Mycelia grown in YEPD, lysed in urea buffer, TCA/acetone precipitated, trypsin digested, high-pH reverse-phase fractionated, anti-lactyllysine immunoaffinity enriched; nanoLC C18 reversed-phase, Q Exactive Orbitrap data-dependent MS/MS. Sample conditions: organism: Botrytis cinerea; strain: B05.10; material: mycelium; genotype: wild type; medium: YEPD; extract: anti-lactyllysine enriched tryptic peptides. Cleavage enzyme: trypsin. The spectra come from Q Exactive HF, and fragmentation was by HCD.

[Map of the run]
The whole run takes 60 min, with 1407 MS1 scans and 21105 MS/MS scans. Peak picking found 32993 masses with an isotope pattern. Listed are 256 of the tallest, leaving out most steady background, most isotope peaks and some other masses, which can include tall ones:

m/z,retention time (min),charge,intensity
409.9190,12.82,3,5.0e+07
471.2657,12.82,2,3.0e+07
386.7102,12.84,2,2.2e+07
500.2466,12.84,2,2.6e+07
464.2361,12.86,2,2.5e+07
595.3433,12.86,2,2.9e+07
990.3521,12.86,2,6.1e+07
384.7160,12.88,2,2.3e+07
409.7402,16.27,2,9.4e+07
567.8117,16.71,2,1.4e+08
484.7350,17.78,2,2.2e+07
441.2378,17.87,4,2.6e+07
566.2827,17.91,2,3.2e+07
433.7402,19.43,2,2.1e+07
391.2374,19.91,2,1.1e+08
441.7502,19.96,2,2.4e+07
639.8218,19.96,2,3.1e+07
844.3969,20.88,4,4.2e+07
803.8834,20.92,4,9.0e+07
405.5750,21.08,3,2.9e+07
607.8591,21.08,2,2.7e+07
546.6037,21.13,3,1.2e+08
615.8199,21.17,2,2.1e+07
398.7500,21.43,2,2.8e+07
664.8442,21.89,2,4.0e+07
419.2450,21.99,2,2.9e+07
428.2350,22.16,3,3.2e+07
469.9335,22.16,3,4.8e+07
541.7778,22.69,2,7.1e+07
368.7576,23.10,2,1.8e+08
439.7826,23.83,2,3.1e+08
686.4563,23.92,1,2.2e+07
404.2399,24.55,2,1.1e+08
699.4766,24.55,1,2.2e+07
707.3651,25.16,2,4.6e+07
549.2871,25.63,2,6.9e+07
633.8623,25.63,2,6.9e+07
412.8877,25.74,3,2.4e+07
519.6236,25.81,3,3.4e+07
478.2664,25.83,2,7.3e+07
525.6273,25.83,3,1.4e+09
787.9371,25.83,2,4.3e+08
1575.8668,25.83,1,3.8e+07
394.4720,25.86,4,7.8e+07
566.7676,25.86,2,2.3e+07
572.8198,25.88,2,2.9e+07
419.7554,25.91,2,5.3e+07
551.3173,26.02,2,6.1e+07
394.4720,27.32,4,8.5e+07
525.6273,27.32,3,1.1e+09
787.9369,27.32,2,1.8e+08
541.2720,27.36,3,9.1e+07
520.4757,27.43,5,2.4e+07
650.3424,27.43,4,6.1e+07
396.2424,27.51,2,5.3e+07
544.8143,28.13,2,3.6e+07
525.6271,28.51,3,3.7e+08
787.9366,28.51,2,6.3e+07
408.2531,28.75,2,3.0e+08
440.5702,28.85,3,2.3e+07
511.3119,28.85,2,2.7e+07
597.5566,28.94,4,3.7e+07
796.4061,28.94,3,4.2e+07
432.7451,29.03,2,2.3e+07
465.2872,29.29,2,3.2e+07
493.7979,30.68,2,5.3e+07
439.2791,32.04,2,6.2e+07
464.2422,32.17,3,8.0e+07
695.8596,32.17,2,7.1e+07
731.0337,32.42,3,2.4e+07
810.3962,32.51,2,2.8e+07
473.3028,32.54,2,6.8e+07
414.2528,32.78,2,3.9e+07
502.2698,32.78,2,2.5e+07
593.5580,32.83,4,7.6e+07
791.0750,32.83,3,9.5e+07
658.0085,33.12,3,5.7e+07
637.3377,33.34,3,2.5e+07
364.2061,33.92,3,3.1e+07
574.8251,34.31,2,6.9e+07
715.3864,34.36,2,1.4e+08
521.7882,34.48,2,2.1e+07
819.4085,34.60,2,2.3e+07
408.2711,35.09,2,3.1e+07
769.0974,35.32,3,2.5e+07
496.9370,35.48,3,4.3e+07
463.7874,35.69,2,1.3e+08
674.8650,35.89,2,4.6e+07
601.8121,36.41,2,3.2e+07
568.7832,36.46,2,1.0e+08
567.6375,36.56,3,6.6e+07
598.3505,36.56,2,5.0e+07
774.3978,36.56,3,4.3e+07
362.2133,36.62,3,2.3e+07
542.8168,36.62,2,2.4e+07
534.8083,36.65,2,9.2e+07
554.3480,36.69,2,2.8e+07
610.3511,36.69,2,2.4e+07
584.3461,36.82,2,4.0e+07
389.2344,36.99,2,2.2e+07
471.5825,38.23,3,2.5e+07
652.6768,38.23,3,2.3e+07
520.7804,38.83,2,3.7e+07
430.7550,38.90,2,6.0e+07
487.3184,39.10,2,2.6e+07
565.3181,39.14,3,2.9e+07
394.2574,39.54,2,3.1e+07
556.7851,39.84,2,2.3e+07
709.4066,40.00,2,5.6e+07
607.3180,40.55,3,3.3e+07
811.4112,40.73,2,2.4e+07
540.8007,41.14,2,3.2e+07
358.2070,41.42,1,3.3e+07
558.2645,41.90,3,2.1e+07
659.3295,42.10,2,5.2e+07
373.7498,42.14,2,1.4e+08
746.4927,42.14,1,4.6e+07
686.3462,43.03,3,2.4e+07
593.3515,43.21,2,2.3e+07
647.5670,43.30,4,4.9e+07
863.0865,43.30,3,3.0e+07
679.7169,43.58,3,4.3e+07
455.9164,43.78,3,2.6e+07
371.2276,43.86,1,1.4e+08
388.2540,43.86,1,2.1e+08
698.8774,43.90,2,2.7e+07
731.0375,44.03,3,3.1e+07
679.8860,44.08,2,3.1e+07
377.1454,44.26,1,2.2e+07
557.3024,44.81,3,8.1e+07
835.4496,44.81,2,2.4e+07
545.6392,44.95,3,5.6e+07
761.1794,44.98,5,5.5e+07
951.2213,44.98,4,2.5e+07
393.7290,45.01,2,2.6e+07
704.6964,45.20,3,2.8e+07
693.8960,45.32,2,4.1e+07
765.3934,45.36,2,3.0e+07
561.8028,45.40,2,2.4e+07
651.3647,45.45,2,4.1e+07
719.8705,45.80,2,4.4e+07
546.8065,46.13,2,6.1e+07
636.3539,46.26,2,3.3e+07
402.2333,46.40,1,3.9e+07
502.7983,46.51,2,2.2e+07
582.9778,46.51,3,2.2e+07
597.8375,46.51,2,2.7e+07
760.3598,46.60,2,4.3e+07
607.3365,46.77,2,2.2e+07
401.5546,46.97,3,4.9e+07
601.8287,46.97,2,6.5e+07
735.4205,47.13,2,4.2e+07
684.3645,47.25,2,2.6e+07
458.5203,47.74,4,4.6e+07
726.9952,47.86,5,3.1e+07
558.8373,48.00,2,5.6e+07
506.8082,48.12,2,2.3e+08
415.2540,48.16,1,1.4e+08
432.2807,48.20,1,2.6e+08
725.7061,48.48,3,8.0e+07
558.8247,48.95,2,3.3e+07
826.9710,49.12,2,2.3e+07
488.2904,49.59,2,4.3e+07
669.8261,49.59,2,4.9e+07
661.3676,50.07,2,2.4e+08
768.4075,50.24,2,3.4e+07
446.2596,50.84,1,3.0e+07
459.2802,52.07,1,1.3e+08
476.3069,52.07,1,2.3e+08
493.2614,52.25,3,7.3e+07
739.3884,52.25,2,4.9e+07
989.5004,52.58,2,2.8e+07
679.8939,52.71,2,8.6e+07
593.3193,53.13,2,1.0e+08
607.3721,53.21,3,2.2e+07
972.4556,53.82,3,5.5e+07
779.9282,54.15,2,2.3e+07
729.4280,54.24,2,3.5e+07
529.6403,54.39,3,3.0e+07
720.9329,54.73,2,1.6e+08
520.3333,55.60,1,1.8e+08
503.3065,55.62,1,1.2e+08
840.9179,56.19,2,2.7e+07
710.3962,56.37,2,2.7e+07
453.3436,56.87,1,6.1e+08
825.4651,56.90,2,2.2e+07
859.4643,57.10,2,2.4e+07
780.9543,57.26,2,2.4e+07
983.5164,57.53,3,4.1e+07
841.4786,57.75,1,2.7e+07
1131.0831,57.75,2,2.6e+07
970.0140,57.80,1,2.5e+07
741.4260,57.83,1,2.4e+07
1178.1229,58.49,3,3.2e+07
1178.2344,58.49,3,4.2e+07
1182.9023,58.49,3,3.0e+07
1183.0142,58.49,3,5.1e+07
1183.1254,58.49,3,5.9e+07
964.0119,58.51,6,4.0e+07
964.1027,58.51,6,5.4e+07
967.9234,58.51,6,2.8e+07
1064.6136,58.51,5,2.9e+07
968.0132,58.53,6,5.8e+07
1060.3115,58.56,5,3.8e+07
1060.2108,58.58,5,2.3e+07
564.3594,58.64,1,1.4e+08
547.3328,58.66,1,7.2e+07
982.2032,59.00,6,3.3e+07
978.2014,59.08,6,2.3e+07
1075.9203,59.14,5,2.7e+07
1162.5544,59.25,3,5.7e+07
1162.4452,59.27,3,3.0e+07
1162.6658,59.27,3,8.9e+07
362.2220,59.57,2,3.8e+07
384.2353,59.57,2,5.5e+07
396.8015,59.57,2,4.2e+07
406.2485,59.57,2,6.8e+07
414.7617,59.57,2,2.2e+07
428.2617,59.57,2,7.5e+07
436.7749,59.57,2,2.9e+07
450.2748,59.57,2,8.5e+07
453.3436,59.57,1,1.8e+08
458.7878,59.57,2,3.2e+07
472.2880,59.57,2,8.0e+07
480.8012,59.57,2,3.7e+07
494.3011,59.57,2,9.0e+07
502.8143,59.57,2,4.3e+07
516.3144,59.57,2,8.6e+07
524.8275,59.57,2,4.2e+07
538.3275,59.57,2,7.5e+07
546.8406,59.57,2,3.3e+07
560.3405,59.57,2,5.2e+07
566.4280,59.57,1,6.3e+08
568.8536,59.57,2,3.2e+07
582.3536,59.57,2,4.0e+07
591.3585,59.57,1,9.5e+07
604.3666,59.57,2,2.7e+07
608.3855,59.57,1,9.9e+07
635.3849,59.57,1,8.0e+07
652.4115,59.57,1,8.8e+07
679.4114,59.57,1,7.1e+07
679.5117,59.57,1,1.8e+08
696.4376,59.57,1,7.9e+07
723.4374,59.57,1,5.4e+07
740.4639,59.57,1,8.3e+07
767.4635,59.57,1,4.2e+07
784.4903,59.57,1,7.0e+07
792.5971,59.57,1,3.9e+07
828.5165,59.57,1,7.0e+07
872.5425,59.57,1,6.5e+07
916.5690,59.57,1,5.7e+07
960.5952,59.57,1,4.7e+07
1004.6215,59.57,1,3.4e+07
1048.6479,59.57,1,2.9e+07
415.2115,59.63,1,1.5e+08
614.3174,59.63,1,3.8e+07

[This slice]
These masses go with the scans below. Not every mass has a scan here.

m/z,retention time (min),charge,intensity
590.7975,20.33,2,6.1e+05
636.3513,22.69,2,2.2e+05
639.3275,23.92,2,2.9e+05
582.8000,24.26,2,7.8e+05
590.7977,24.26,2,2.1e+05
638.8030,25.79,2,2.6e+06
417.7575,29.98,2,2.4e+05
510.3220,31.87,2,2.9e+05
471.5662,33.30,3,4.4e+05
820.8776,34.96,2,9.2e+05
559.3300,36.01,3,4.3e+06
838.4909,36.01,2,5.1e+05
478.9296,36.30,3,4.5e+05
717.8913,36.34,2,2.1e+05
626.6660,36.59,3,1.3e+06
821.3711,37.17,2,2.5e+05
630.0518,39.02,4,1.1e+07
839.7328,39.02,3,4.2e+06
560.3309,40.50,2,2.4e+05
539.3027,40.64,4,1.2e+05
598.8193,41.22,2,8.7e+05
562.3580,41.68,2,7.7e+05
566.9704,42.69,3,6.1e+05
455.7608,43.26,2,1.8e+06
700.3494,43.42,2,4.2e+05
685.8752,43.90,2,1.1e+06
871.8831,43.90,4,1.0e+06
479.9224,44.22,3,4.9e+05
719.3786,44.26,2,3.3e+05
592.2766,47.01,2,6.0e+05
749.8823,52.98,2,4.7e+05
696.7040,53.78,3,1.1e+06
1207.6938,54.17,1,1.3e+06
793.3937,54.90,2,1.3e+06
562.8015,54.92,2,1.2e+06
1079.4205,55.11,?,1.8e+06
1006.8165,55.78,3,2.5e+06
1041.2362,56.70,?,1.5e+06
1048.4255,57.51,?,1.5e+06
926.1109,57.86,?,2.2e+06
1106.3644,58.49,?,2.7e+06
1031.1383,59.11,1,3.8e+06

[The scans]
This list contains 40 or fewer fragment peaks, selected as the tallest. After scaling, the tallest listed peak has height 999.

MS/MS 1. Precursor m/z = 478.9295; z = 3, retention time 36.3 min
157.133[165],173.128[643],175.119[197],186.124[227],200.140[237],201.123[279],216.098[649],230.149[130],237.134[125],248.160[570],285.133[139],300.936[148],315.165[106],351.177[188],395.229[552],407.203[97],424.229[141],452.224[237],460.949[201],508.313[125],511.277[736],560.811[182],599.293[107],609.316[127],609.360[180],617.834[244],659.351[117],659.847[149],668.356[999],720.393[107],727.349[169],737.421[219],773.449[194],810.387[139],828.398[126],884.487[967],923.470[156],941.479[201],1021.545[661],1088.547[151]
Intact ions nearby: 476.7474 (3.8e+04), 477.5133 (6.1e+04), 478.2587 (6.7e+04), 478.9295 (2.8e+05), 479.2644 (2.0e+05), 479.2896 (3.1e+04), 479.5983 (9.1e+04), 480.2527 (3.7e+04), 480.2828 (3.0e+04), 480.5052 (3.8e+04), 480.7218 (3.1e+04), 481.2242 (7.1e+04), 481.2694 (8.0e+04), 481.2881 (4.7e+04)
Hits:
1. VTNVHFQTIFTK (0.99)
Peak labels:
668.36: y11++
884.49: y7+
511.28: y8++
1021.55: y8+
216.10: int TN
173.13: a2+
248.16: y2+
395.23: y3+
201.12: b2+
617.83: y10++
452.22: int TNVH
737.42: y6+
351.18: int NVH
560.81: y9++
609.36: y5+
659.85: y11-NH3++
285.13: int HF
230.15: y2-H2O+
609.32: y10-NH3++
237.13: int VH
508.31: y4+
659.35: y11-H2O++
720.39: y6-NH3+
315.17: b3+

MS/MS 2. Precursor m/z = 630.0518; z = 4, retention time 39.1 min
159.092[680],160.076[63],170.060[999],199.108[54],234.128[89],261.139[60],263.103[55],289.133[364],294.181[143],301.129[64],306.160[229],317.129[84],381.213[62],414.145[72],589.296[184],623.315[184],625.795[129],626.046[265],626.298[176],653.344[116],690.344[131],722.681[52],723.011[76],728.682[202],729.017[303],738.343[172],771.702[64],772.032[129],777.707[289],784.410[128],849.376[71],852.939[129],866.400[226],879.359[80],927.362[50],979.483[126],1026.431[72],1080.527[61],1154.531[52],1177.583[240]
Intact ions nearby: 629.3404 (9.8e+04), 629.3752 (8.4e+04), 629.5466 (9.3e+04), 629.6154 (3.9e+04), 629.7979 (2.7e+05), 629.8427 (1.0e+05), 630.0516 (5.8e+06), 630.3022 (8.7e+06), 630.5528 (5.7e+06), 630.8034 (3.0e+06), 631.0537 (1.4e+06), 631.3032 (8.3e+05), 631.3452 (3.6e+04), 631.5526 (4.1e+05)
Hits:
1. WFDSNYHYVKPTLQDNQSFK (0.99)
Peak labels:
159.09: imm. W
729.02: y18+++ M+1
777.71: y19+++
626.05: precursor-NH3++++ M+1
1177.58: y10+
306.16: a2+
866.40: y7+
728.68: y18+++
623.32: y5+
589.30: y10++
626.30: precursor-NH3++++ M+2
738.34: y6+
294.18: y2+
690.34: y17+++
625.80: precursor-NH3++++
852.94: y14++
784.41: y13++
979.48: y8+
653.34: y11++
849.38: y7-NH3+
301.13: int YH
381.21: y3+
1080.53: y9+
263.10: int FD
199.11: int PT

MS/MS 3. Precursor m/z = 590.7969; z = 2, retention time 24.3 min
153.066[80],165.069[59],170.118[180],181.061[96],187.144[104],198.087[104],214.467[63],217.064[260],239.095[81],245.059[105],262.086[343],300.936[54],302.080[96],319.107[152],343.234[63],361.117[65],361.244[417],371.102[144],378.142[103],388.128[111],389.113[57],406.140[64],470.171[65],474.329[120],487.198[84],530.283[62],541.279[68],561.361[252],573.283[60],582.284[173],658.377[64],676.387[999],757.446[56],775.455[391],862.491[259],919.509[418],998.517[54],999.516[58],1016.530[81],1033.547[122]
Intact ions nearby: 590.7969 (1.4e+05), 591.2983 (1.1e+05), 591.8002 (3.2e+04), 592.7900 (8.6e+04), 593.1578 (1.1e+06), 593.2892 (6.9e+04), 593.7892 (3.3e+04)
Hits:
1. M(ox)NGSVDSIKK(hib) (0.55)
2. M(ox)NGSVDSIK(hib)K (0.35)
Positional isomers that this scan does not fully resolve.
Peak labels (top candidate):
676.39: y5+
919.51: y8+
361.24: y2+
775.46: y6+
262.09: b2+
862.49: y7+
561.36: y4+
582.28: precursor-NH3++
319.11: b3+
1033.55: y9+
474.33: y3+
388.13: b4-H2O+
245.06: b2-NH3+
198.09: b2-CH4SO+
378.14: a4+
302.08: b3-NH3+
487.20: b5-H2O+
1016.53: y9-NH3+
658.38: y5-H2O+
406.14: b4+
343.23: y2-H2O+
389.11: b4-NH3+
757.45: y6-H2O+

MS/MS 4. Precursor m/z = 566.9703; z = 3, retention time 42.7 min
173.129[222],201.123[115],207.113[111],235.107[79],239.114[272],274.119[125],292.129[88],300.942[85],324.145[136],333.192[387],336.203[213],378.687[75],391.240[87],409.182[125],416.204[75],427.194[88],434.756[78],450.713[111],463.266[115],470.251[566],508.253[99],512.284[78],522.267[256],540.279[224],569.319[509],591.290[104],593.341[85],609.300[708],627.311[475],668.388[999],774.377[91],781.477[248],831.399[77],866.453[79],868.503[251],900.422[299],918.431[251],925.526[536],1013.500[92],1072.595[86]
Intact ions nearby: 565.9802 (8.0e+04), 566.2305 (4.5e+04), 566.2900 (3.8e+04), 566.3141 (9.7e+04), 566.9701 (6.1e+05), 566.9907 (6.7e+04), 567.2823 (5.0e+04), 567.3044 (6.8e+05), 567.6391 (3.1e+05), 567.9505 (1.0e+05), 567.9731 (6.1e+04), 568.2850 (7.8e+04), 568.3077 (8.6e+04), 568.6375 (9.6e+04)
Hits:
1. HTTSLSFGSIVVHWK (0.99)
Peak labels:
668.39: y5+
609.30: b6-H2O+
470.25: y3+
925.53: y8+
569.32: y4+
627.31: b6+
333.19: y2+
900.42: b9-H2O+
239.11: b2+
522.27: b5-H2O+
918.43: b9+
868.50: y7+
781.48: y6+
540.28: b5+
173.13: int SL-CO
336.20: int VVH
324.15: int HW
274.12: int SFG-H2O
409.18: b4-H2O+
463.27: y8++
201.12: int SL
450.71: b9-H2O++
207.11: int SF-CO
1013.50: b10-H2O+
774.38: b7+
292.13: int SFG
427.19: b4+
391.24: y6++
1072.60: y9+
235.11: int SF
434.76: y7++
512.28: a5+
831.40: b8+
416.20: b8++
378.69: b7-H2O++

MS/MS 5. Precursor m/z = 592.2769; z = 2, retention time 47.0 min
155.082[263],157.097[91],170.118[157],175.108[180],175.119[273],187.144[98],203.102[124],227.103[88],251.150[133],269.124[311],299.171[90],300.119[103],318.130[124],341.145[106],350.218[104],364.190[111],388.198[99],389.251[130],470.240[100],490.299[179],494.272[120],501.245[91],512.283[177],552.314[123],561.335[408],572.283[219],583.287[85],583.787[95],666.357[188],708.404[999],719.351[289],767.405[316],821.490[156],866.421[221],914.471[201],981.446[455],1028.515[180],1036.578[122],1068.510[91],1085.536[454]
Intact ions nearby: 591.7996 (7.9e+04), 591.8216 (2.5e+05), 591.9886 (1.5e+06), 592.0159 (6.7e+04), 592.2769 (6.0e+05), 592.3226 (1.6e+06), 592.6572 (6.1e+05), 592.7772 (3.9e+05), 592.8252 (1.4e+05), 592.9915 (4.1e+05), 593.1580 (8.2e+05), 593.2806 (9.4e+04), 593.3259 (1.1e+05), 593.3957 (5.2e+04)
Hits:
1. TTDFFAYYR (0.95)
Peak labels:
981.45: y7+
719.35: y5+
175.12: y1+
866.42: y6+
572.28: y4+
175.11: a2+
203.10: b2+
318.13: b3+
300.12: b3-H2O+
501.25: y3+

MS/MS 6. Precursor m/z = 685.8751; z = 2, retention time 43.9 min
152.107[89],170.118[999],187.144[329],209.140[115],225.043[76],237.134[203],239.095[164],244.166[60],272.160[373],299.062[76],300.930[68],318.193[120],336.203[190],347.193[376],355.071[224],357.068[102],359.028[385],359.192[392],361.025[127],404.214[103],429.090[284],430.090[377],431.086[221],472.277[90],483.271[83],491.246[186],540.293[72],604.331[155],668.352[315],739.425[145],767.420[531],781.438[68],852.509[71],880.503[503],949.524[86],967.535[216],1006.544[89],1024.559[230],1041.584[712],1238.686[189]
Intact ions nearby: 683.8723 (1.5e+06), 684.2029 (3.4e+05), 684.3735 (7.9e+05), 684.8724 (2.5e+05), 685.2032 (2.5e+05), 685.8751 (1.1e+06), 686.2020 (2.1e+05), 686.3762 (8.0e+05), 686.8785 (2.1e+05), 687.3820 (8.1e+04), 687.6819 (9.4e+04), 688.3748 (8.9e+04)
Hits:
1. HVVFGQVLSGK(hib)N (0.90)
Peak labels:
767.42: b7+
880.50: b8+
359.19: int SGK(hib)
347.19: y2+
272.16: int GK(hib)
668.35: b6+
1024.56: b10+
967.54: b9+
237.13: b2+
336.20: b3+
1238.69: b11+
491.25: y4+
604.33: y5+
739.43: a7+
318.19: b3-H2O+
209.14: a2+
404.21: y3+
472.28: int LSGK(hib)
1006.54: b10-H2O+
949.52: b9-H2O+
483.27: b4+
540.29: b5+
852.51: a8+
244.17: int GK(hib)-CO

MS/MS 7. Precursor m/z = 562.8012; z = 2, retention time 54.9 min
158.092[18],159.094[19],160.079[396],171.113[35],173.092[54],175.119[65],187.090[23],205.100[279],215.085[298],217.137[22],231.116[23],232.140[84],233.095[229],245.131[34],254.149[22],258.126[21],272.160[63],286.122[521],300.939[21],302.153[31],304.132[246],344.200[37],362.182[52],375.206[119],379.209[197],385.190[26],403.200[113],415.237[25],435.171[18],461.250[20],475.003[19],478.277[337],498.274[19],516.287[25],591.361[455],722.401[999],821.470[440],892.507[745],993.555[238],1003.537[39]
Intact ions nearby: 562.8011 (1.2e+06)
Hits:
1. MTAVMLVFGR (0.99)
Peak labels:
722.40: y6+
892.51: y8+
286.12: b3-H2O+
591.36: y5+
821.47: y7+
478.28: y4+
215.09: b2-H2O+
205.10: a2+
304.13: b3+
993.56: y9+
233.10: b2+
379.21: y3+
375.21: a4+
403.20: b4+
232.14: y2+
175.12: y1+
272.16: int TAV
173.09: int TA
362.18: y3-NH3+
344.20: int VML
171.11: int AV
245.13: int ML
302.15: int AVM
385.19: b4-H2O+
415.24: int AVML
231.12: int VM
217.14: int ML-CO
254.15: int TAV-H2O
461.25: y4-NH3+
158.09: y1-NH3+

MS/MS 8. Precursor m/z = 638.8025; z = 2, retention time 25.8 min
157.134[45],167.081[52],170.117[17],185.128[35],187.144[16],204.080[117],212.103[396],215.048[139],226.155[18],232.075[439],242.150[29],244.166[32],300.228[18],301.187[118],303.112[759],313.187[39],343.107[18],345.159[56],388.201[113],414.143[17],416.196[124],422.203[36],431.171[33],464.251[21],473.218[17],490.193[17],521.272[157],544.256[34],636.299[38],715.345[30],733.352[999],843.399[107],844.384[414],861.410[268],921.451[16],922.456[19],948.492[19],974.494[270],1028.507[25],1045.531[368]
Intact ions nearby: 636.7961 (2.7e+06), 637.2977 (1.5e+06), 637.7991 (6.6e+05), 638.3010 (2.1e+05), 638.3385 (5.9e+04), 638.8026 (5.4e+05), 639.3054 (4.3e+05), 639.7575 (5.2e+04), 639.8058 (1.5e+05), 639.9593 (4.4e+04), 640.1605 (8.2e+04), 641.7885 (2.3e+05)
Hits:
1. AC(cam)AIQPDGYGPK (0.99)
Peak labels:
733.35: y7+
303.11: b3+
232.08: b2+
844.38: y8-NH3+
1045.53: y10+
974.49: y9+
861.41: y8+
521.27: y5+
416.20: b4+
301.19: y3+
204.08: a2+
388.20: a4+
843.40: y8-H2O+
345.16: int C(cam)AI
157.13: int AI-CO
313.19: int AIQ
636.30: y6+
422.20: y8-H2O++
185.13: int AI
544.26: b5+
244.17: y2+
715.35: y7-H2O+
242.15: int IQ
1028.51: y10-NH3+
464.25: y4+
226.16: y2-H2O+
490.19: int PDGYG
473.22: int C(cam)AIQ

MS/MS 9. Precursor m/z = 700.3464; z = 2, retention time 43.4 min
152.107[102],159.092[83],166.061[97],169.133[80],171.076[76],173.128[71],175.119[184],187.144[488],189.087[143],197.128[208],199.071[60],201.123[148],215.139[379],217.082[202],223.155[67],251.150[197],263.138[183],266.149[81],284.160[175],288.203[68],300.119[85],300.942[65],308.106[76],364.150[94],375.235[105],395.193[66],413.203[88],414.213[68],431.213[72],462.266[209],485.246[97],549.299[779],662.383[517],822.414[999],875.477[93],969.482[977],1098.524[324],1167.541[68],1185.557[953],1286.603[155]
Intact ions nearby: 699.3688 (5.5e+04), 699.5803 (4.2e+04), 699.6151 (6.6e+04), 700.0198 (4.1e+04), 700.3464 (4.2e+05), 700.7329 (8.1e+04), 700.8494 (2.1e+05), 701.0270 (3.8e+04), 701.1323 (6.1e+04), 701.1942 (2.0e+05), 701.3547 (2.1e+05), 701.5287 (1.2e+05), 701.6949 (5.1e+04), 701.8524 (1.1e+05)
Hits:
1. LTSEFC(cam)ISSSLR (0.99)
Peak labels:
822.41: y7+
969.48: y8+
1185.56: y10+
549.30: y5+
662.38: y6+
187.14: a2+
215.14: b2+
1098.52: y9+
462.27: y4+
197.13: b2-H2O+
217.08: int SE
175.12: y1+
284.16: b3-H2O+
1286.60: y11+
201.12: int IS
189.09: int TS
375.24: y3+
485.25: y8++
364.15: int SEF
413.20: b4-H2O+
171.08: int TS-H2O
308.11: int FC(cam)
431.21: b4+
173.13: int IS-CO
288.20: y2+
1167.54: y10-H2O+
199.07: int SE-H2O

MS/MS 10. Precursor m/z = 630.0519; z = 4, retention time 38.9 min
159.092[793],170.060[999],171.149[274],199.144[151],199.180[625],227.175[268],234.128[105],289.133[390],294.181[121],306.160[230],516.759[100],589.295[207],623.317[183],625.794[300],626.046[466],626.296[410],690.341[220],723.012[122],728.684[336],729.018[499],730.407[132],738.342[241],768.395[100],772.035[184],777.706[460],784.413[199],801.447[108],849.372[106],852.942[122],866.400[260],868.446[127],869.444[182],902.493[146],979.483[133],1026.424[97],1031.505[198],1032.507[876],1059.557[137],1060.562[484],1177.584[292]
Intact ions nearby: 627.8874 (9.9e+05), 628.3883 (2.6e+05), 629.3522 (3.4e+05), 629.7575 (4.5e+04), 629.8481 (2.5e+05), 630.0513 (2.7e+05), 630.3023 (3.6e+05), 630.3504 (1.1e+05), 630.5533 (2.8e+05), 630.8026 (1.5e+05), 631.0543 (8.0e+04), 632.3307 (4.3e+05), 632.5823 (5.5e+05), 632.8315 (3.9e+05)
The same precursor as scan 2 and at about the same time. The peaks in common include scan 2's y8+, y10+, y10++, y13++, y14++, y17+++, y18+++ and y19+++.
Hits:
1. WFDSNYHYVKPTLQDNQSFK (0.99)
Peak labels:
159.09: imm. W
729.02: y18+++ M+1
626.05: precursor-NH3++++ M+1
777.71: y19+++
626.30: precursor-NH3++++ M+2
728.68: y18+++
625.79: precursor-NH3++++
1177.58: y10+
866.40: y7+
738.34: y6+
306.16: a2+
690.34: y17+++
589.30: y10++
784.41: y13++
623.32: y5+
979.48: y8+
852.94: y14++
294.18: y2+
849.37: y7-NH3+

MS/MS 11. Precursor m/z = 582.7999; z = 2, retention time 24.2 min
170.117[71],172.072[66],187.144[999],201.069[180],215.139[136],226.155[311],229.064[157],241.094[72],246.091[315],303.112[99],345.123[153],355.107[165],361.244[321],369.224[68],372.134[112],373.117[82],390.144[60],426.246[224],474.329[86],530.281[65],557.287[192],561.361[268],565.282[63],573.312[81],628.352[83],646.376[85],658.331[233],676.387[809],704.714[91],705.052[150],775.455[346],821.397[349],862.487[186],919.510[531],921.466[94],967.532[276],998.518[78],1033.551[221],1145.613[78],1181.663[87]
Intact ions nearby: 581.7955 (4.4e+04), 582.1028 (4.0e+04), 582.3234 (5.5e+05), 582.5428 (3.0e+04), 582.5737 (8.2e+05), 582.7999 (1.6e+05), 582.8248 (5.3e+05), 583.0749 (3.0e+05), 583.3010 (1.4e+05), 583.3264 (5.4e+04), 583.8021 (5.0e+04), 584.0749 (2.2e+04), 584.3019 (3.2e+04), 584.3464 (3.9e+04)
Hits:
1. MNGSVDSIK(hib)K (0.80)
2. MNGSVDSIKK(hib) (0.10)
Positional isomers that this scan does not fully resolve.
Peak labels (top candidate):
676.39: y5+
919.51: y8+
775.46: y6+
361.24: y2+
246.09: b2+
561.36: y4+
1033.55: y9+
862.49: y7+
229.06: b2-NH3+
372.13: b4-H2O+
303.11: b3+
474.33: y3+
373.12: b4-NH3+
172.07: int NG
530.28: int DSIK(hib)
390.14: b4+

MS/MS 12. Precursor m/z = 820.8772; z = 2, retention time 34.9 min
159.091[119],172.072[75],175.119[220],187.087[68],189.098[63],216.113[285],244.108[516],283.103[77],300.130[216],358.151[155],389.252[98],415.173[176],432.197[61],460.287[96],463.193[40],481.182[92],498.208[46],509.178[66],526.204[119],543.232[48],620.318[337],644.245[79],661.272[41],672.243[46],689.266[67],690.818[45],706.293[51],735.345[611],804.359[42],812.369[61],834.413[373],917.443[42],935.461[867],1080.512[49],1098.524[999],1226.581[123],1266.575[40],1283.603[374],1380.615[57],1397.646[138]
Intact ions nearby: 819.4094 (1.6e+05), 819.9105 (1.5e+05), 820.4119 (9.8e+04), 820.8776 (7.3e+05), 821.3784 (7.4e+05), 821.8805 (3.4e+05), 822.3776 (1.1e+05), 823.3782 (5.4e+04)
Hits:
1. GWNGQYTVDC(cam)AK(hib)R (0.90)
Peak labels:
1098.52: y8+
935.46: y7+
735.35: y5+
244.11: b2+
1283.60: y10+
834.41: y6+
620.32: y4+
216.11: a2+
175.12: y1+
300.13: int NGQ
415.17: b4+
358.15: b3+
1397.65: y11+
1226.58: y9+
159.09: imm. W
526.20: b5-NH3+
389.25: y2+
460.29: y3+
172.07: int NG
689.27: b6-NH3+
812.37: precursor-NH3++
1380.62: y11-NH3+
706.29: b6+
1080.51: y8-H2O+
543.23: b5+
690.82: y11-NH3++
917.44: y7-H2O+
1266.58: y10-NH3+
463.19: int NGQY

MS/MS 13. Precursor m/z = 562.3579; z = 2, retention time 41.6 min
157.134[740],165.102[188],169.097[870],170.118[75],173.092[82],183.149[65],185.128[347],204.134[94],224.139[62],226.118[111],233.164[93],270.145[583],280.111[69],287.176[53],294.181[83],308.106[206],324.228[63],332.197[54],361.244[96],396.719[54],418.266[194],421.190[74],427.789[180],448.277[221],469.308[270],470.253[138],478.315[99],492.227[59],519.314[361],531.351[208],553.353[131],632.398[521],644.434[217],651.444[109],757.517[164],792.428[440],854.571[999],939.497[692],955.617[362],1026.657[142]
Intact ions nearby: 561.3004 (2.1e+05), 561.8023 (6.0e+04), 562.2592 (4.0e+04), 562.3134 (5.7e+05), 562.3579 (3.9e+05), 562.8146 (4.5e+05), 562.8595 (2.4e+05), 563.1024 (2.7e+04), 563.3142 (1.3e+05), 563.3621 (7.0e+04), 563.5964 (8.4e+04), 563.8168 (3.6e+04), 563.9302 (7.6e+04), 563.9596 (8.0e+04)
Hits:
1. PATPLLLK(hib)GK (0.90)
Peak labels:
854.57: y7+
169.10: b2+
270.15: b3+
955.62: y8+
469.31: y8-H2O++
644.43: y5+
531.35: y4+
418.27: y3+
427.79: y7++
757.52: y6+
1026.66: y9+
553.35: precursor-H2O++
651.44: int PLLLK(hib)
478.32: y8++
204.13: y2+
173.09: int AT
324.23: int PLL

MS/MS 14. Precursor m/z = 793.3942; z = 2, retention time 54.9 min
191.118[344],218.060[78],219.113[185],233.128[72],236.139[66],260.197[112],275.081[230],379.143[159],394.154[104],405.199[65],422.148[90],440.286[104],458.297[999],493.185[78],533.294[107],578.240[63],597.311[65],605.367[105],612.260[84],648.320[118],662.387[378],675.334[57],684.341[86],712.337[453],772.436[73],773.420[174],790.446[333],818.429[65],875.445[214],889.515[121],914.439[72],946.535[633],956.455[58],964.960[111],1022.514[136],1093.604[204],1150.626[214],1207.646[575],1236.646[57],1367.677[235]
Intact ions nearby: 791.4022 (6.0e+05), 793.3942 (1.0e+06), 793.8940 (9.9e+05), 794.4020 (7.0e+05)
Hits:
1. AFC(cam)GGFGVQGFPTLK (0.99)
Peak labels:
458.30: y4+
946.54: y9+
1207.65: y12+
662.39: y6+
191.12: a2+
790.45: y7+
1367.68: y13+
275.08: int C(cam)GG
1150.63: y11+
1093.60: y10+
219.11: b2+
773.42: y7-NH3+
379.14: b3+
889.52: y8+
260.20: y2+
605.37: y5+
440.29: y4-H2O+
422.15: int FC(cam)GG
684.34: y13++
493.19: b5+
218.06: int C(cam)G
772.44: y7-H2O+
675.33: y13-H2O++

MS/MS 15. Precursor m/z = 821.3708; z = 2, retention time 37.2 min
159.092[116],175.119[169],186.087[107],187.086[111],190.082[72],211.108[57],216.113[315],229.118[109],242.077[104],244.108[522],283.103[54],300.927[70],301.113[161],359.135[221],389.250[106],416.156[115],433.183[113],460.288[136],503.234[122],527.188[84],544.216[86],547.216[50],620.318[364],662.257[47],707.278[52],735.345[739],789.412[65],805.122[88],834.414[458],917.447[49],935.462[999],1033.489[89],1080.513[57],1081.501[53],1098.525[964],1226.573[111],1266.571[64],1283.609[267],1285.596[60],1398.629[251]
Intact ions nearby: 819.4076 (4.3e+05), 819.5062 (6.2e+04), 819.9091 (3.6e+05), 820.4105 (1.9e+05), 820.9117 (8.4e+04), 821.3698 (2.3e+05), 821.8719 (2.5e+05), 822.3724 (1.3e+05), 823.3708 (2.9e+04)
Compared with scan 12, this peptide measures about 0.99 Da heavier. Recurring here: that scan's y3+, y4+, y5+, y6+, y7+, y8+, y9+ and y10+. Moved by the same mass: that scan's b3+ to 359.14, b4+ to 416.16, b5+ to 544.22, b6+ to 707.28, y11+ to 1398.63.
Hits:
1. GWN(deam)GQYTVDC(cam)AK(hib)R (0.90)
Peak labels:
935.46: y7+
1098.53: y8+
735.35: y5+
244.11: b2+
834.41: y6+
620.32: y4+
216.11: a2+
1283.61: y10+
1398.63: y11+
359.14: b3+
175.12: y1+
301.11: int N(deam)GQ
460.29: y3+
159.09: imm. W
416.16: b4+
1226.57: y9+
186.09: int GQ
389.25: y2+
544.22: b5+
527.19: b5-NH3+
1266.57: y10-NH3+
1080.51: y8-H2O+
1081.50: y8-NH3+
707.28: b6+
917.45: y7-H2O+

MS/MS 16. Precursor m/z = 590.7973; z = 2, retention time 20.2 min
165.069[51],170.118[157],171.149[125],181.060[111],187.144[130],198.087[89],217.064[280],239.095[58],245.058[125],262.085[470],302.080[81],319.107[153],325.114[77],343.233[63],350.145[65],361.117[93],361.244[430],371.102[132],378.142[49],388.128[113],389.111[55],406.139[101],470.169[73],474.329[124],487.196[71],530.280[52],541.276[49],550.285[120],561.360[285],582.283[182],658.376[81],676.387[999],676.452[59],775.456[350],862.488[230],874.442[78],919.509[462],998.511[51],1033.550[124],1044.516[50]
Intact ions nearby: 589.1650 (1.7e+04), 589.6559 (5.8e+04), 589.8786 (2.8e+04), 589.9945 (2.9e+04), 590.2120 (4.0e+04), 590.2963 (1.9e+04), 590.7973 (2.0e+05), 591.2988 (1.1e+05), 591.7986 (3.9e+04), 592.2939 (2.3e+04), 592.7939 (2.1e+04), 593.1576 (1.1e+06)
Hits:
1. M(ox)NGSVDSIK(hib)K (0.90)
Peak labels:
676.39: y5+
262.09: b2+
919.51: y8+
361.24: y2+
775.46: y6+
561.36: y4+
862.49: y7+
582.28: precursor-NH3++
319.11: b3+
245.06: b2-NH3+
474.33: y3+
1033.55: y9+
388.13: b4-H2O+
406.14: b4+
198.09: b2-CH4SO+
302.08: b3-NH3+
658.38: y5-H2O+
487.20: b5-H2O+
343.23: y2-H2O+
389.11: b4-NH3+
530.28: int DSIK(hib)
378.14: a4+

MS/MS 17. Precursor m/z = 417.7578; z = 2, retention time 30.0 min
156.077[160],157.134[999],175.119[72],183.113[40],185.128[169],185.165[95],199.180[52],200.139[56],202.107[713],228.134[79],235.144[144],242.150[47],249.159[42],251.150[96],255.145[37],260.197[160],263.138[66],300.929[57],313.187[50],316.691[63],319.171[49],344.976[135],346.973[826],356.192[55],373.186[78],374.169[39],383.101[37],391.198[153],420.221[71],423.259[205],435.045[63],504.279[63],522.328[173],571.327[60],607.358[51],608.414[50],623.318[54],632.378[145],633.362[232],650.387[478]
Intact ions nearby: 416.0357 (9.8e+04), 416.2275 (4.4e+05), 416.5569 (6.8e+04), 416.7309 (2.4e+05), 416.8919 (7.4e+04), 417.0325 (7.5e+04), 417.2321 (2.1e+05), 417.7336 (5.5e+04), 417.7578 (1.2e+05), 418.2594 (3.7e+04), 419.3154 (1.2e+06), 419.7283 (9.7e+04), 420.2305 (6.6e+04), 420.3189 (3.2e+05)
Hits:
1. AIQVYIK (0.65)
2. another sequence or form (0.35)
Peak labels:
157.13: a2+
650.39: y5+
633.36: y5-NH3+
423.26: y3+
522.33: y4+
185.13: b2+
260.20: y2+
391.20: int QVY
504.28: int IQVY
313.19: b3+

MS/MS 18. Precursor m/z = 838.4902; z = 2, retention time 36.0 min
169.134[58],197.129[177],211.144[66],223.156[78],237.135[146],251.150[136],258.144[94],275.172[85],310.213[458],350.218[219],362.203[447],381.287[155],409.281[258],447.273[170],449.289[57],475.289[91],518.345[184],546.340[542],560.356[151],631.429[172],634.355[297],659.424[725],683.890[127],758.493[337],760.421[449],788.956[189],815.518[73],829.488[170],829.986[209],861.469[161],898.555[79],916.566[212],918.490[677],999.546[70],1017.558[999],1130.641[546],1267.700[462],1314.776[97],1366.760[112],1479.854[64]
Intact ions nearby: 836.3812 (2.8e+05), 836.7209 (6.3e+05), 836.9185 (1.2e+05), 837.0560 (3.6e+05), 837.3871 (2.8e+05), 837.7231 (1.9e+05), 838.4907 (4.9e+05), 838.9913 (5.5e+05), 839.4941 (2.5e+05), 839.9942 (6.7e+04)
Hits:
1. VPIVHIVGTPSTISQK (0.99)
Peak labels:
1017.56: y10+
659.42: b6+
918.49: y9+
1130.64: y11+
546.34: b5+
1267.70: y12+
310.21: b3+
760.42: y7+
362.20: y3+
758.49: b7+
634.36: y12++
409.28: b4+
350.22: int IVH
916.57: b9+
829.99: precursor-NH3++
788.96: y15++
518.35: a5+
197.13: b2+
631.43: a6+
447.27: int PIVH
829.49: precursor-H2O++
861.47: y8+
381.29: a4+
560.36: int PIVHI
237.14: int VH
251.15: int HI
683.89: y13++
1366.76: y13+
1314.78: b13+
258.14: y2-NH3+
475.29: y4+
275.17: y2+
898.56: b9-H2O+
223.16: int HI-CO
815.52: b8+
999.55: y10-H2O+
211.14: int PI
1479.85: y14+
169.13: a2+
449.29: int VHIV

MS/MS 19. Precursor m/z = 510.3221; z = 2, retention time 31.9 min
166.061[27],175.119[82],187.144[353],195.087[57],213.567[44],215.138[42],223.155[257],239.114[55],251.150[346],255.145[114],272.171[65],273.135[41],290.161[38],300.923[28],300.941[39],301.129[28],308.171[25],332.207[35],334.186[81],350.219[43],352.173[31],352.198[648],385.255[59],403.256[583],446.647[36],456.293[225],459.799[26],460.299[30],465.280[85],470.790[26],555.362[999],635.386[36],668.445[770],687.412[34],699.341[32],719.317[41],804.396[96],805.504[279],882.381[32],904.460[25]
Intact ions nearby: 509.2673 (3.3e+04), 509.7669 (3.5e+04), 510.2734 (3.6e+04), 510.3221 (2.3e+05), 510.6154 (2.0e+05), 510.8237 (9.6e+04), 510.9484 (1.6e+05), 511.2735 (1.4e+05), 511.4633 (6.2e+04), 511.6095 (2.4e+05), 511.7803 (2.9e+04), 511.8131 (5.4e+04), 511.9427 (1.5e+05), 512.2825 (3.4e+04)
Hits:
1. TLHIVALPR (0.99)
Peak labels:
555.36: y5+
668.45: y6+
352.20: b3+
403.26: y7++
187.14: a2+
251.15: int LH
805.50: y7+
223.16: int LH-CO
456.29: y4+
255.15: y2-NH3+
465.28: b4+
175.12: y1+
334.19: b3-H2O+
272.17: y2+
385.26: y3+
350.22: int HIV
215.14: b2+
635.39: b6+
460.30: y8++ M+1
459.80: y8++

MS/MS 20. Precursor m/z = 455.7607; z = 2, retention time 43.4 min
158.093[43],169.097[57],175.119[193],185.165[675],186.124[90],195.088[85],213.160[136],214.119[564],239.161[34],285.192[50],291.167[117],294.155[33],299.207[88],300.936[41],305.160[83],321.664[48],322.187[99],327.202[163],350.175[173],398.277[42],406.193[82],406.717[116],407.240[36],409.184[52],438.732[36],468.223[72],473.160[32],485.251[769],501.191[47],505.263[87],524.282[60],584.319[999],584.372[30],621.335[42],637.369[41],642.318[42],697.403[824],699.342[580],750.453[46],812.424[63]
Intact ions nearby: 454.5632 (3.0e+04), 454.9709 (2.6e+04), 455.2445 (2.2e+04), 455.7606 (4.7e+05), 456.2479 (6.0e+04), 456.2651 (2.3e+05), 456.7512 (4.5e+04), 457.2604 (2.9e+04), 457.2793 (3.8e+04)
Hits:
1. GGVLVYFR (0.99)
Peak labels:
584.32: y4+
697.40: y5+
485.25: y3+
185.17: int VL-CO
214.12: b3+
175.12: y1+
327.20: b4+
213.16: int VL
322.19: y2+
186.12: a3+
299.21: a4+
305.16: y2-NH3+
468.22: y3-NH3+
158.09: y1-NH3+

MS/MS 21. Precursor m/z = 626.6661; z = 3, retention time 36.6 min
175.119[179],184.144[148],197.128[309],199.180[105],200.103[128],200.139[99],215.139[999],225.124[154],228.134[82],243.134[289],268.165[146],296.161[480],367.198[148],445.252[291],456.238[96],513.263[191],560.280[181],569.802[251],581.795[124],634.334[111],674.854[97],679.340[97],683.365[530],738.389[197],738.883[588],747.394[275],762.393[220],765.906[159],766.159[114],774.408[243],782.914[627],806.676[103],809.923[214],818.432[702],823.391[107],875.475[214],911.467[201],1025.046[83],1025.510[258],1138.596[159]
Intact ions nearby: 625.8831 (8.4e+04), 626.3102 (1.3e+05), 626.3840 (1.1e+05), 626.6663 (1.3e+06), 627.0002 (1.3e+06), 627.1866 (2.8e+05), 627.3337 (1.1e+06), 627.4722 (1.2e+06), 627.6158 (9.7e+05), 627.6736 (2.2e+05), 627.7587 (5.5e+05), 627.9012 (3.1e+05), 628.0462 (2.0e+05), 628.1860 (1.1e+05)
Hits:
1. ELAAQNLLNHK(hib)DNGVR (0.90)
Peak labels:
215.14: a2+
818.43: y14++
782.91: y13++
738.88: y12-NH3++
683.37: y11++
296.16: b3-H2O+
445.25: y4+
243.13: b2+
747.39: y12++
1025.51: y8+
569.80: y9++
774.41: y6+
809.92: y14-NH3++
911.47: y7+
738.39: y12-H2O++
513.26: b5+
560.28: y5+
175.12: y1+
1138.60: y9+
225.12: b2-H2O+
367.20: b4-H2O+
200.10: int AQ
200.14: int NL-CO
674.85: y11-NH3++
456.24: y7++
228.13: int NL

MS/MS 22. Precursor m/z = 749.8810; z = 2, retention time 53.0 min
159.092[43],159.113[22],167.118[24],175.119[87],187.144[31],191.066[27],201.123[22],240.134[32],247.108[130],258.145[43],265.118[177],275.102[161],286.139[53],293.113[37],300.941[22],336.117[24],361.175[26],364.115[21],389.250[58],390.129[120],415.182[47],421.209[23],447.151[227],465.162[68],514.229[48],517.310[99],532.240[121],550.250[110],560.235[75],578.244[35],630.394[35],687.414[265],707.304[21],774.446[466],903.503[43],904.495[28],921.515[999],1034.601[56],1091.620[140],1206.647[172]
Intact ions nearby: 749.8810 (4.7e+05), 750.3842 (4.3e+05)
Hits:
1. EYDGIFSGLQK(hib)R (0.90)
Peak labels:
921.52: y7+
774.45: y6+
687.41: y5+
447.15: b4-H2O+
265.12: a2+
1206.65: y10+
275.10: b2-H2O+
1091.62: y9+
390.13: b3-H2O+
550.25: a5+
517.31: y3+
175.12: y1+
560.24: b5-H2O+
465.16: b4+
389.25: y2+
1034.60: y8+
286.14: int DGI
903.50: y7-H2O+
258.15: int SGL
293.11: b2+
630.39: y4+
578.24: b5+
240.13: int SGL-H2O
904.50: y7-NH3+
336.12: int YDG
707.30: b6-H2O+

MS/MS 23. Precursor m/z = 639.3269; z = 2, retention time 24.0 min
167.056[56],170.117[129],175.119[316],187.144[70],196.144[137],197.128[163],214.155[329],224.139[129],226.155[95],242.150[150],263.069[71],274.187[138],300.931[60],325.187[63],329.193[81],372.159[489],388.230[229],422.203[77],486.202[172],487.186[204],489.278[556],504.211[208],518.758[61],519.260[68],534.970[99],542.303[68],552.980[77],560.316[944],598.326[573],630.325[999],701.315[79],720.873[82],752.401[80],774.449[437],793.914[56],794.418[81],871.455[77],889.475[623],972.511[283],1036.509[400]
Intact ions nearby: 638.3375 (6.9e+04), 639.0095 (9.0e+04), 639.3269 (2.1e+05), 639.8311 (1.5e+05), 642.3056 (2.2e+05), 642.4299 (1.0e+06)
Hits:
1. QLM(ox)DK(hib)ATNVR (0.90)
Peak labels:
630.33: precursor-H2O++
560.32: y5+
889.48: y7+
489.28: y4+
372.16: b3-NH3+
774.45: y6+
1036.51: y8+
214.16: a2+
175.12: y1+
972.51: y8-CH4SO+
388.23: y3+
504.21: b4+
487.19: b4-NH3+
486.20: b4-H2O+
242.15: b2+
274.19: y2+
224.14: b2-H2O+
701.32: b5-NH3+
263.07: int M(ox)D
519.26: y8++ M+1
542.30: y5-H2O+
325.19: b3-CH4SO+
518.76: y8++

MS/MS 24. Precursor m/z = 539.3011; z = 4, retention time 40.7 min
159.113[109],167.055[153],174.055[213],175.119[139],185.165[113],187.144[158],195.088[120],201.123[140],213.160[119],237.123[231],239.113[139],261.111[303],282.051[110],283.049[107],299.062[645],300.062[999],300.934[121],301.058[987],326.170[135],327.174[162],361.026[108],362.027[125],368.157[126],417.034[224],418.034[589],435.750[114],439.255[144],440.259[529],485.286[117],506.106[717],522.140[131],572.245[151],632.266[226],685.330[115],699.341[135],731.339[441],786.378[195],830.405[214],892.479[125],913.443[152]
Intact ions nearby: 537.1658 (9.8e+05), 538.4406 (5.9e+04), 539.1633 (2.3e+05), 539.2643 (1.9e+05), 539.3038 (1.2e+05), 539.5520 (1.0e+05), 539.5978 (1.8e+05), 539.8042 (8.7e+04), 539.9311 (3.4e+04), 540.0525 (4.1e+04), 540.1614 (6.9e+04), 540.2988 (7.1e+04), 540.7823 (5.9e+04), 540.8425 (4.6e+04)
Hits:
1. IGHLIAQHVIVELSC(cam)HLSK (0.60)
2. another sequence or form (0.40)
Peak labels:
731.34: y6+
485.29: b9++
435.75: b8++

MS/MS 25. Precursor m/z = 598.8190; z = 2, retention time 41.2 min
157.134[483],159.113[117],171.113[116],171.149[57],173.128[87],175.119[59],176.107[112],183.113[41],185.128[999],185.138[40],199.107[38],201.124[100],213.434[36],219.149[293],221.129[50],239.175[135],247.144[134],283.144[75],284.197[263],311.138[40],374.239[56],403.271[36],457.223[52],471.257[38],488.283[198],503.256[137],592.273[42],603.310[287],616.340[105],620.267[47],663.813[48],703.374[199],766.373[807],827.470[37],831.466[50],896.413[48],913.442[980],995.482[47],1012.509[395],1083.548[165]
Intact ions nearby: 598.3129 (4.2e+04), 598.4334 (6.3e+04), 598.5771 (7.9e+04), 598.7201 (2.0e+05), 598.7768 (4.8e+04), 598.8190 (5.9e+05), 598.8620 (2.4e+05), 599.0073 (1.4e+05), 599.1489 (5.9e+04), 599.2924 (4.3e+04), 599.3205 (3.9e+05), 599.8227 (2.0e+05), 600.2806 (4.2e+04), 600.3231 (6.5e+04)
Hits:
1. LAVFYDNNLK (0.99)
Peak labels:
185.13: b2+
913.44: y7+
766.37: y6+
157.13: a2+
1012.51: y8+
219.15: int VF-CO
603.31: y5+
284.20: b3+
488.28: y4+
1083.55: y9+
247.14: int VF
171.11: int AV
283.14: int FY-CO
374.24: y3+
457.22: y7++
896.41: y7-NH3+
995.48: y8-NH3+
311.14: int FY
471.26: y4-NH3+

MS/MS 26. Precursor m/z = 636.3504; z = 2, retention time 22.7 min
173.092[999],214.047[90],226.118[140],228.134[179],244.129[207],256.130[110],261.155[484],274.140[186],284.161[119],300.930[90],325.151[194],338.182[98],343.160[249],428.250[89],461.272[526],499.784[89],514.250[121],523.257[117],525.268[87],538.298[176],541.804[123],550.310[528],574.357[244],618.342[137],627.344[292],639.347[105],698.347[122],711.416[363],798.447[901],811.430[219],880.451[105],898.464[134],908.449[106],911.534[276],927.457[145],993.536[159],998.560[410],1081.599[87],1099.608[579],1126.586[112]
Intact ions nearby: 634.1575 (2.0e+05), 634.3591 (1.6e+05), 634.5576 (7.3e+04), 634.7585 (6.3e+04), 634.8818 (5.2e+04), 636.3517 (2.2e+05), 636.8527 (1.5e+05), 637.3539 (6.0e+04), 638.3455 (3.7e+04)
Hits:
1. TATSLSHISINK (0.99)
Peak labels:
173.09: b2+
798.45: y7+
1099.61: y10+
550.31: y10++
461.27: y4+
261.16: y2+
998.56: y9+
711.42: y6+
627.34: precursor-H2O++
911.53: y8+
343.16: b4-H2O+
574.36: y5+
811.43: b8+
244.13: y2-NH3+
274.14: b3+
228.13: int IN
993.54: b10-H2O+
898.46: b9+
698.35: b7+
256.13: b3-H2O+
880.45: b9-H2O+
338.18: int LSH
428.25: int ISIN
499.78: y9++
1081.60: y10-H2O+

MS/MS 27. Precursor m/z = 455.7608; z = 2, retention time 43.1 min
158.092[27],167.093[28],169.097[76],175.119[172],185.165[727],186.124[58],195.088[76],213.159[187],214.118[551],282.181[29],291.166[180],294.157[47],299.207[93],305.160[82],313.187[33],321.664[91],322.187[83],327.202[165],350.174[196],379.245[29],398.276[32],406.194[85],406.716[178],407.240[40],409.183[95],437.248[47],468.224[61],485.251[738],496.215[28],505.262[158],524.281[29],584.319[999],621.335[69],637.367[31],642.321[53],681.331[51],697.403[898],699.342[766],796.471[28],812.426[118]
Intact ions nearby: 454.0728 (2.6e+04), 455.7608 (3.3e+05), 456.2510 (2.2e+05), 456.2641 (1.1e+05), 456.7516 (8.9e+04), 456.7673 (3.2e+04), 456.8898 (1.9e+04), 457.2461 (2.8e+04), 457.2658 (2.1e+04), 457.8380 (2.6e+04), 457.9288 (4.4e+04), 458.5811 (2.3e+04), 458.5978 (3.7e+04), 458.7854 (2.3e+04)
The same precursor as scan 20 and at about the same time. Recurring here: that scan's b3+, b4+, y1+, y2+, y3+, y4+ and y5+.
Hits:
1. GGVLVYFR (0.99)
Peak labels:
584.32: y4+
697.40: y5+
485.25: y3+
185.17: int VL-CO
214.12: b3+
213.16: int VL
175.12: y1+
327.20: b4+
299.21: a4+
322.19: y2+
305.16: y2-NH3+
468.22: y3-NH3+
186.12: a3+
796.47: y6+
158.09: y1-NH3+

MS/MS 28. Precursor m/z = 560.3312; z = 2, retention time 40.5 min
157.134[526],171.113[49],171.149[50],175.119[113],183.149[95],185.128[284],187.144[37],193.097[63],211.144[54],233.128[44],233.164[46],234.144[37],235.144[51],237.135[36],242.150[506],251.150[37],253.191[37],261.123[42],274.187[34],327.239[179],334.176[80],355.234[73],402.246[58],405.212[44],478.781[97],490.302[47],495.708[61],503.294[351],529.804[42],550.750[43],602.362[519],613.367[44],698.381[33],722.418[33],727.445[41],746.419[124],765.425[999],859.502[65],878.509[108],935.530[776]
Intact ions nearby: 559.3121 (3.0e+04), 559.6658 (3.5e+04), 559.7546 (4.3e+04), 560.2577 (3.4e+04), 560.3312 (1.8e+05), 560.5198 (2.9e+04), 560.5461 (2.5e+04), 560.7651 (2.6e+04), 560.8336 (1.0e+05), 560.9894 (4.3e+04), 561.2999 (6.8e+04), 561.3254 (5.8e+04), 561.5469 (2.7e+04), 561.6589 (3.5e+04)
Hits:
1. ALGLYVTQVR (0.99)
Peak labels:
765.43: y6+
935.53: y8+
157.13: a2+
602.36: y5+
242.15: b3+
503.29: y4+
185.13: b2+
327.24: a4+
175.12: y1+
878.51: y7+
334.18: int GLY
355.23: b4+
402.25: y3+
171.11: int LG
274.19: y2+

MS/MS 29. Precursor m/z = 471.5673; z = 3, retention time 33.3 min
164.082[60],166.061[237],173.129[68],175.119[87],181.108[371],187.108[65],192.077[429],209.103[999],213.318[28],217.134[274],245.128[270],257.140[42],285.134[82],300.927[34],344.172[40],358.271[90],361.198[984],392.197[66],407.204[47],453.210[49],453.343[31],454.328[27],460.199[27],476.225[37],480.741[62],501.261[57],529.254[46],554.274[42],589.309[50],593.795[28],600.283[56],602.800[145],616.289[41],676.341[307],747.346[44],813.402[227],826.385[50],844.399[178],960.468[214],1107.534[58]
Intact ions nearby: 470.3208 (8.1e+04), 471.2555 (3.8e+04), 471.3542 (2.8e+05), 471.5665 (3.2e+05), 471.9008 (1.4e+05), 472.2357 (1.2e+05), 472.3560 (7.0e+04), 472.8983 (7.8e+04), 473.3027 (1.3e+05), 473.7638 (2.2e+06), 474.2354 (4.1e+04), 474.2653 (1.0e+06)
Hits:
1. AHPFFHSIDWR (0.99)
Peak labels:
209.10: b2+
361.20: y2+
181.11: a2+
676.34: y5+
217.13: int PF-CO
245.13: int PF
813.40: y6+
960.47: y7+
602.80: y9++
175.12: y1+
285.13: int FH
392.20: int PFF
480.74: y7++
1107.53: y8+
589.31: y4+
453.21: int HSID
407.20: y6++
529.25: int HPFF
554.27: y8++
257.14: int FH-CO
616.29: int PFFHS
344.17: y2-NH3+
476.23: y3+
593.80: y9-H2O++

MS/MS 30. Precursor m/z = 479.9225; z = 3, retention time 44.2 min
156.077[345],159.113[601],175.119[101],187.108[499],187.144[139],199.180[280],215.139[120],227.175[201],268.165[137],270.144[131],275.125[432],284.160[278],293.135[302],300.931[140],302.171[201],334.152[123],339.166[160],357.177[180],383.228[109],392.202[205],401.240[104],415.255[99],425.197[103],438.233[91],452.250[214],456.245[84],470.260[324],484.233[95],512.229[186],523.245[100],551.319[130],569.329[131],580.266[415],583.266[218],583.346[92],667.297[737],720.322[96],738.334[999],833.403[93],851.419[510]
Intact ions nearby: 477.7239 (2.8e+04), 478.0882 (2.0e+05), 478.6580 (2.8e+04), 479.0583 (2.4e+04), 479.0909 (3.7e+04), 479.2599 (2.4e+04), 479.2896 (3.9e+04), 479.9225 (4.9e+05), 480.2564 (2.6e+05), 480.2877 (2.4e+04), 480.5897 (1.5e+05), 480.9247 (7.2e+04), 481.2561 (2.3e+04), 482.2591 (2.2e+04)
Hits:
1. VSVSTLLASGMVHH (0.99)
Peak labels:
738.33: y7+
667.30: y6+
159.11: a2+
851.42: y8+
187.11: b2+
275.13: y2-H2O+
580.27: y5+
156.08: y1+
293.14: y2+
199.18: int LL-CO
284.16: int STL-H2O
392.20: y3+
302.17: int STL
227.18: int LL
187.14: int TL-CO
268.17: b3-H2O+
569.33: b6-H2O+
334.15: y6++
215.14: int TL
401.24: int VSTL
425.20: int GMVH
523.25: y4+
415.26: int STLL
720.32: y7-H2O+
833.40: y8-H2O+
456.25: b5-H2O+

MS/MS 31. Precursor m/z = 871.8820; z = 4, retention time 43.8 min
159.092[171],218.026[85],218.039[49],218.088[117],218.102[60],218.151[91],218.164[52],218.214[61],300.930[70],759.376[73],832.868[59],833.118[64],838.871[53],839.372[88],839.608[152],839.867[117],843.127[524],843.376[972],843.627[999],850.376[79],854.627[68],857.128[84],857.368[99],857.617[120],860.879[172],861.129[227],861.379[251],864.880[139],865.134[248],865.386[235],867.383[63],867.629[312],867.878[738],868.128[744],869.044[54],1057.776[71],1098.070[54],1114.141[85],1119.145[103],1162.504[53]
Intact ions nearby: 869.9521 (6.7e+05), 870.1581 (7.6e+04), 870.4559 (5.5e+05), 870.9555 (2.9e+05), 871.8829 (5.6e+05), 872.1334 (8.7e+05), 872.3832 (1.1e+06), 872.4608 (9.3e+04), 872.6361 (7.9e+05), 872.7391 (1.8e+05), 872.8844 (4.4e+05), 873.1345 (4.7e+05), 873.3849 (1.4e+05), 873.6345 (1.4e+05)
Hits: unidentified

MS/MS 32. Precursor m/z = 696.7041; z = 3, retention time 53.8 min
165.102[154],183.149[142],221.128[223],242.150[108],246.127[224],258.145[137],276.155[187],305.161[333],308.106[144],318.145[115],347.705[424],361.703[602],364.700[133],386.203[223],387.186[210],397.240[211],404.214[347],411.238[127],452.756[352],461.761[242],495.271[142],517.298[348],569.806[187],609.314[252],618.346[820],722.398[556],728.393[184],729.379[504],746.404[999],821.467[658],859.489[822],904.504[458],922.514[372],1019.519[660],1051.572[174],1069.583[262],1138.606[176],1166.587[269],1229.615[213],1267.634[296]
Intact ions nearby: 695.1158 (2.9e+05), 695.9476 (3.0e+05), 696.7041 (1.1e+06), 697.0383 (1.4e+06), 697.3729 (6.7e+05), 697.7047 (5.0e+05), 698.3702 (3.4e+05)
Hits:
1. PLFHNLVTFC(cam)IQTIQEK (0.99)
Peak labels:
746.40: y6+
859.49: y7+
618.35: y5+
1019.52: y8+
821.47: b7+
361.70: b6++
722.40: b6+
729.38: y6-NH3+
904.50: b8-H2O+
922.51: b8+
452.76: b8-H2O++
517.30: y4+
404.21: y3+
305.16: b5++
1267.63: y10+
1166.59: y9+
1069.58: b9+
609.31: b5+
461.76: b8++
386.20: y3-H2O+
1229.62: b10+
387.19: y3-NH3+
276.16: y2+
728.39: y6-H2O+
1051.57: b9-H2O+
308.11: int FC(cam)
183.15: a2+
495.27: b4+
258.15: y2-H2O+
364.70: y6-H2O++
411.24: b7++
242.15: int IQ

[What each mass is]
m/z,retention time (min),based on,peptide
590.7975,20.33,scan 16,M(ox)NGSVDSIK(hib)K
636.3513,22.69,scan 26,TATSLSHISINK
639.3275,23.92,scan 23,QLM(ox)DK(hib)ATNVR
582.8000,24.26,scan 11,MNGSVDSIK(hib)K (site uncertain)
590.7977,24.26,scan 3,M(ox)NGSVDSIKK(hib) (site uncertain)
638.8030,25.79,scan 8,AC(cam)AIQPDGYGPK
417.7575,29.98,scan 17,AIQVYIK (uncertain)
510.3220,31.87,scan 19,TLHIVALPR
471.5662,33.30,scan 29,AHPFFHSIDWR
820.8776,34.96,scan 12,GWNGQYTVDC(cam)AK(hib)R
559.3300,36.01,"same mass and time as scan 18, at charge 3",VPIVHIVGTPSTISQK
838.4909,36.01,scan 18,VPIVHIVGTPSTISQK
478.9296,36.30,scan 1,VTNVHFQTIFTK
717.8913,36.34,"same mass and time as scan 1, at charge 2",VTNVHFQTIFTK
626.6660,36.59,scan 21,ELAAQNLLNHK(hib)DNGVR
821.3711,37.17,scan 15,GWN(deam)GQYTVDC(cam)AK(hib)R
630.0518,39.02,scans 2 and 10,WFDSNYHYVKPTLQDNQSFK
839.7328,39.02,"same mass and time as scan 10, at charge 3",WFDSNYHYVKPTLQDNQSFK
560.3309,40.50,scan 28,ALGLYVTQVR
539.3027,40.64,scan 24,IGHLIAQHVIVELSC(cam)HLSK (uncertain)
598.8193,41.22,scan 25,LAVFYDNNLK
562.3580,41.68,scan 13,PATPLLLK(hib)GK
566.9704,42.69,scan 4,HTTSLSFGSIVVHWK
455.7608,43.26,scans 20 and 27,GGVLVYFR
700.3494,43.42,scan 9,LTSEFC(cam)ISSSLR
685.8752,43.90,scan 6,HVVFGQVLSGK(hib)N
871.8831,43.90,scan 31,unknown
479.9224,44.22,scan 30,VSVSTLLASGMVHH
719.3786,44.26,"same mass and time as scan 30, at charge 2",VSVSTLLASGMVHH
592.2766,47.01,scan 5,TTDFFAYYR
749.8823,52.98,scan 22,EYDGIFSGLQK(hib)R
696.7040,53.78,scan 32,PLFHNLVTFC(cam)IQTIQEK
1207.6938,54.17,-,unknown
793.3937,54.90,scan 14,AFC(cam)GGFGVQGFPTLK
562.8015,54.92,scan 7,MTAVMLVFGR
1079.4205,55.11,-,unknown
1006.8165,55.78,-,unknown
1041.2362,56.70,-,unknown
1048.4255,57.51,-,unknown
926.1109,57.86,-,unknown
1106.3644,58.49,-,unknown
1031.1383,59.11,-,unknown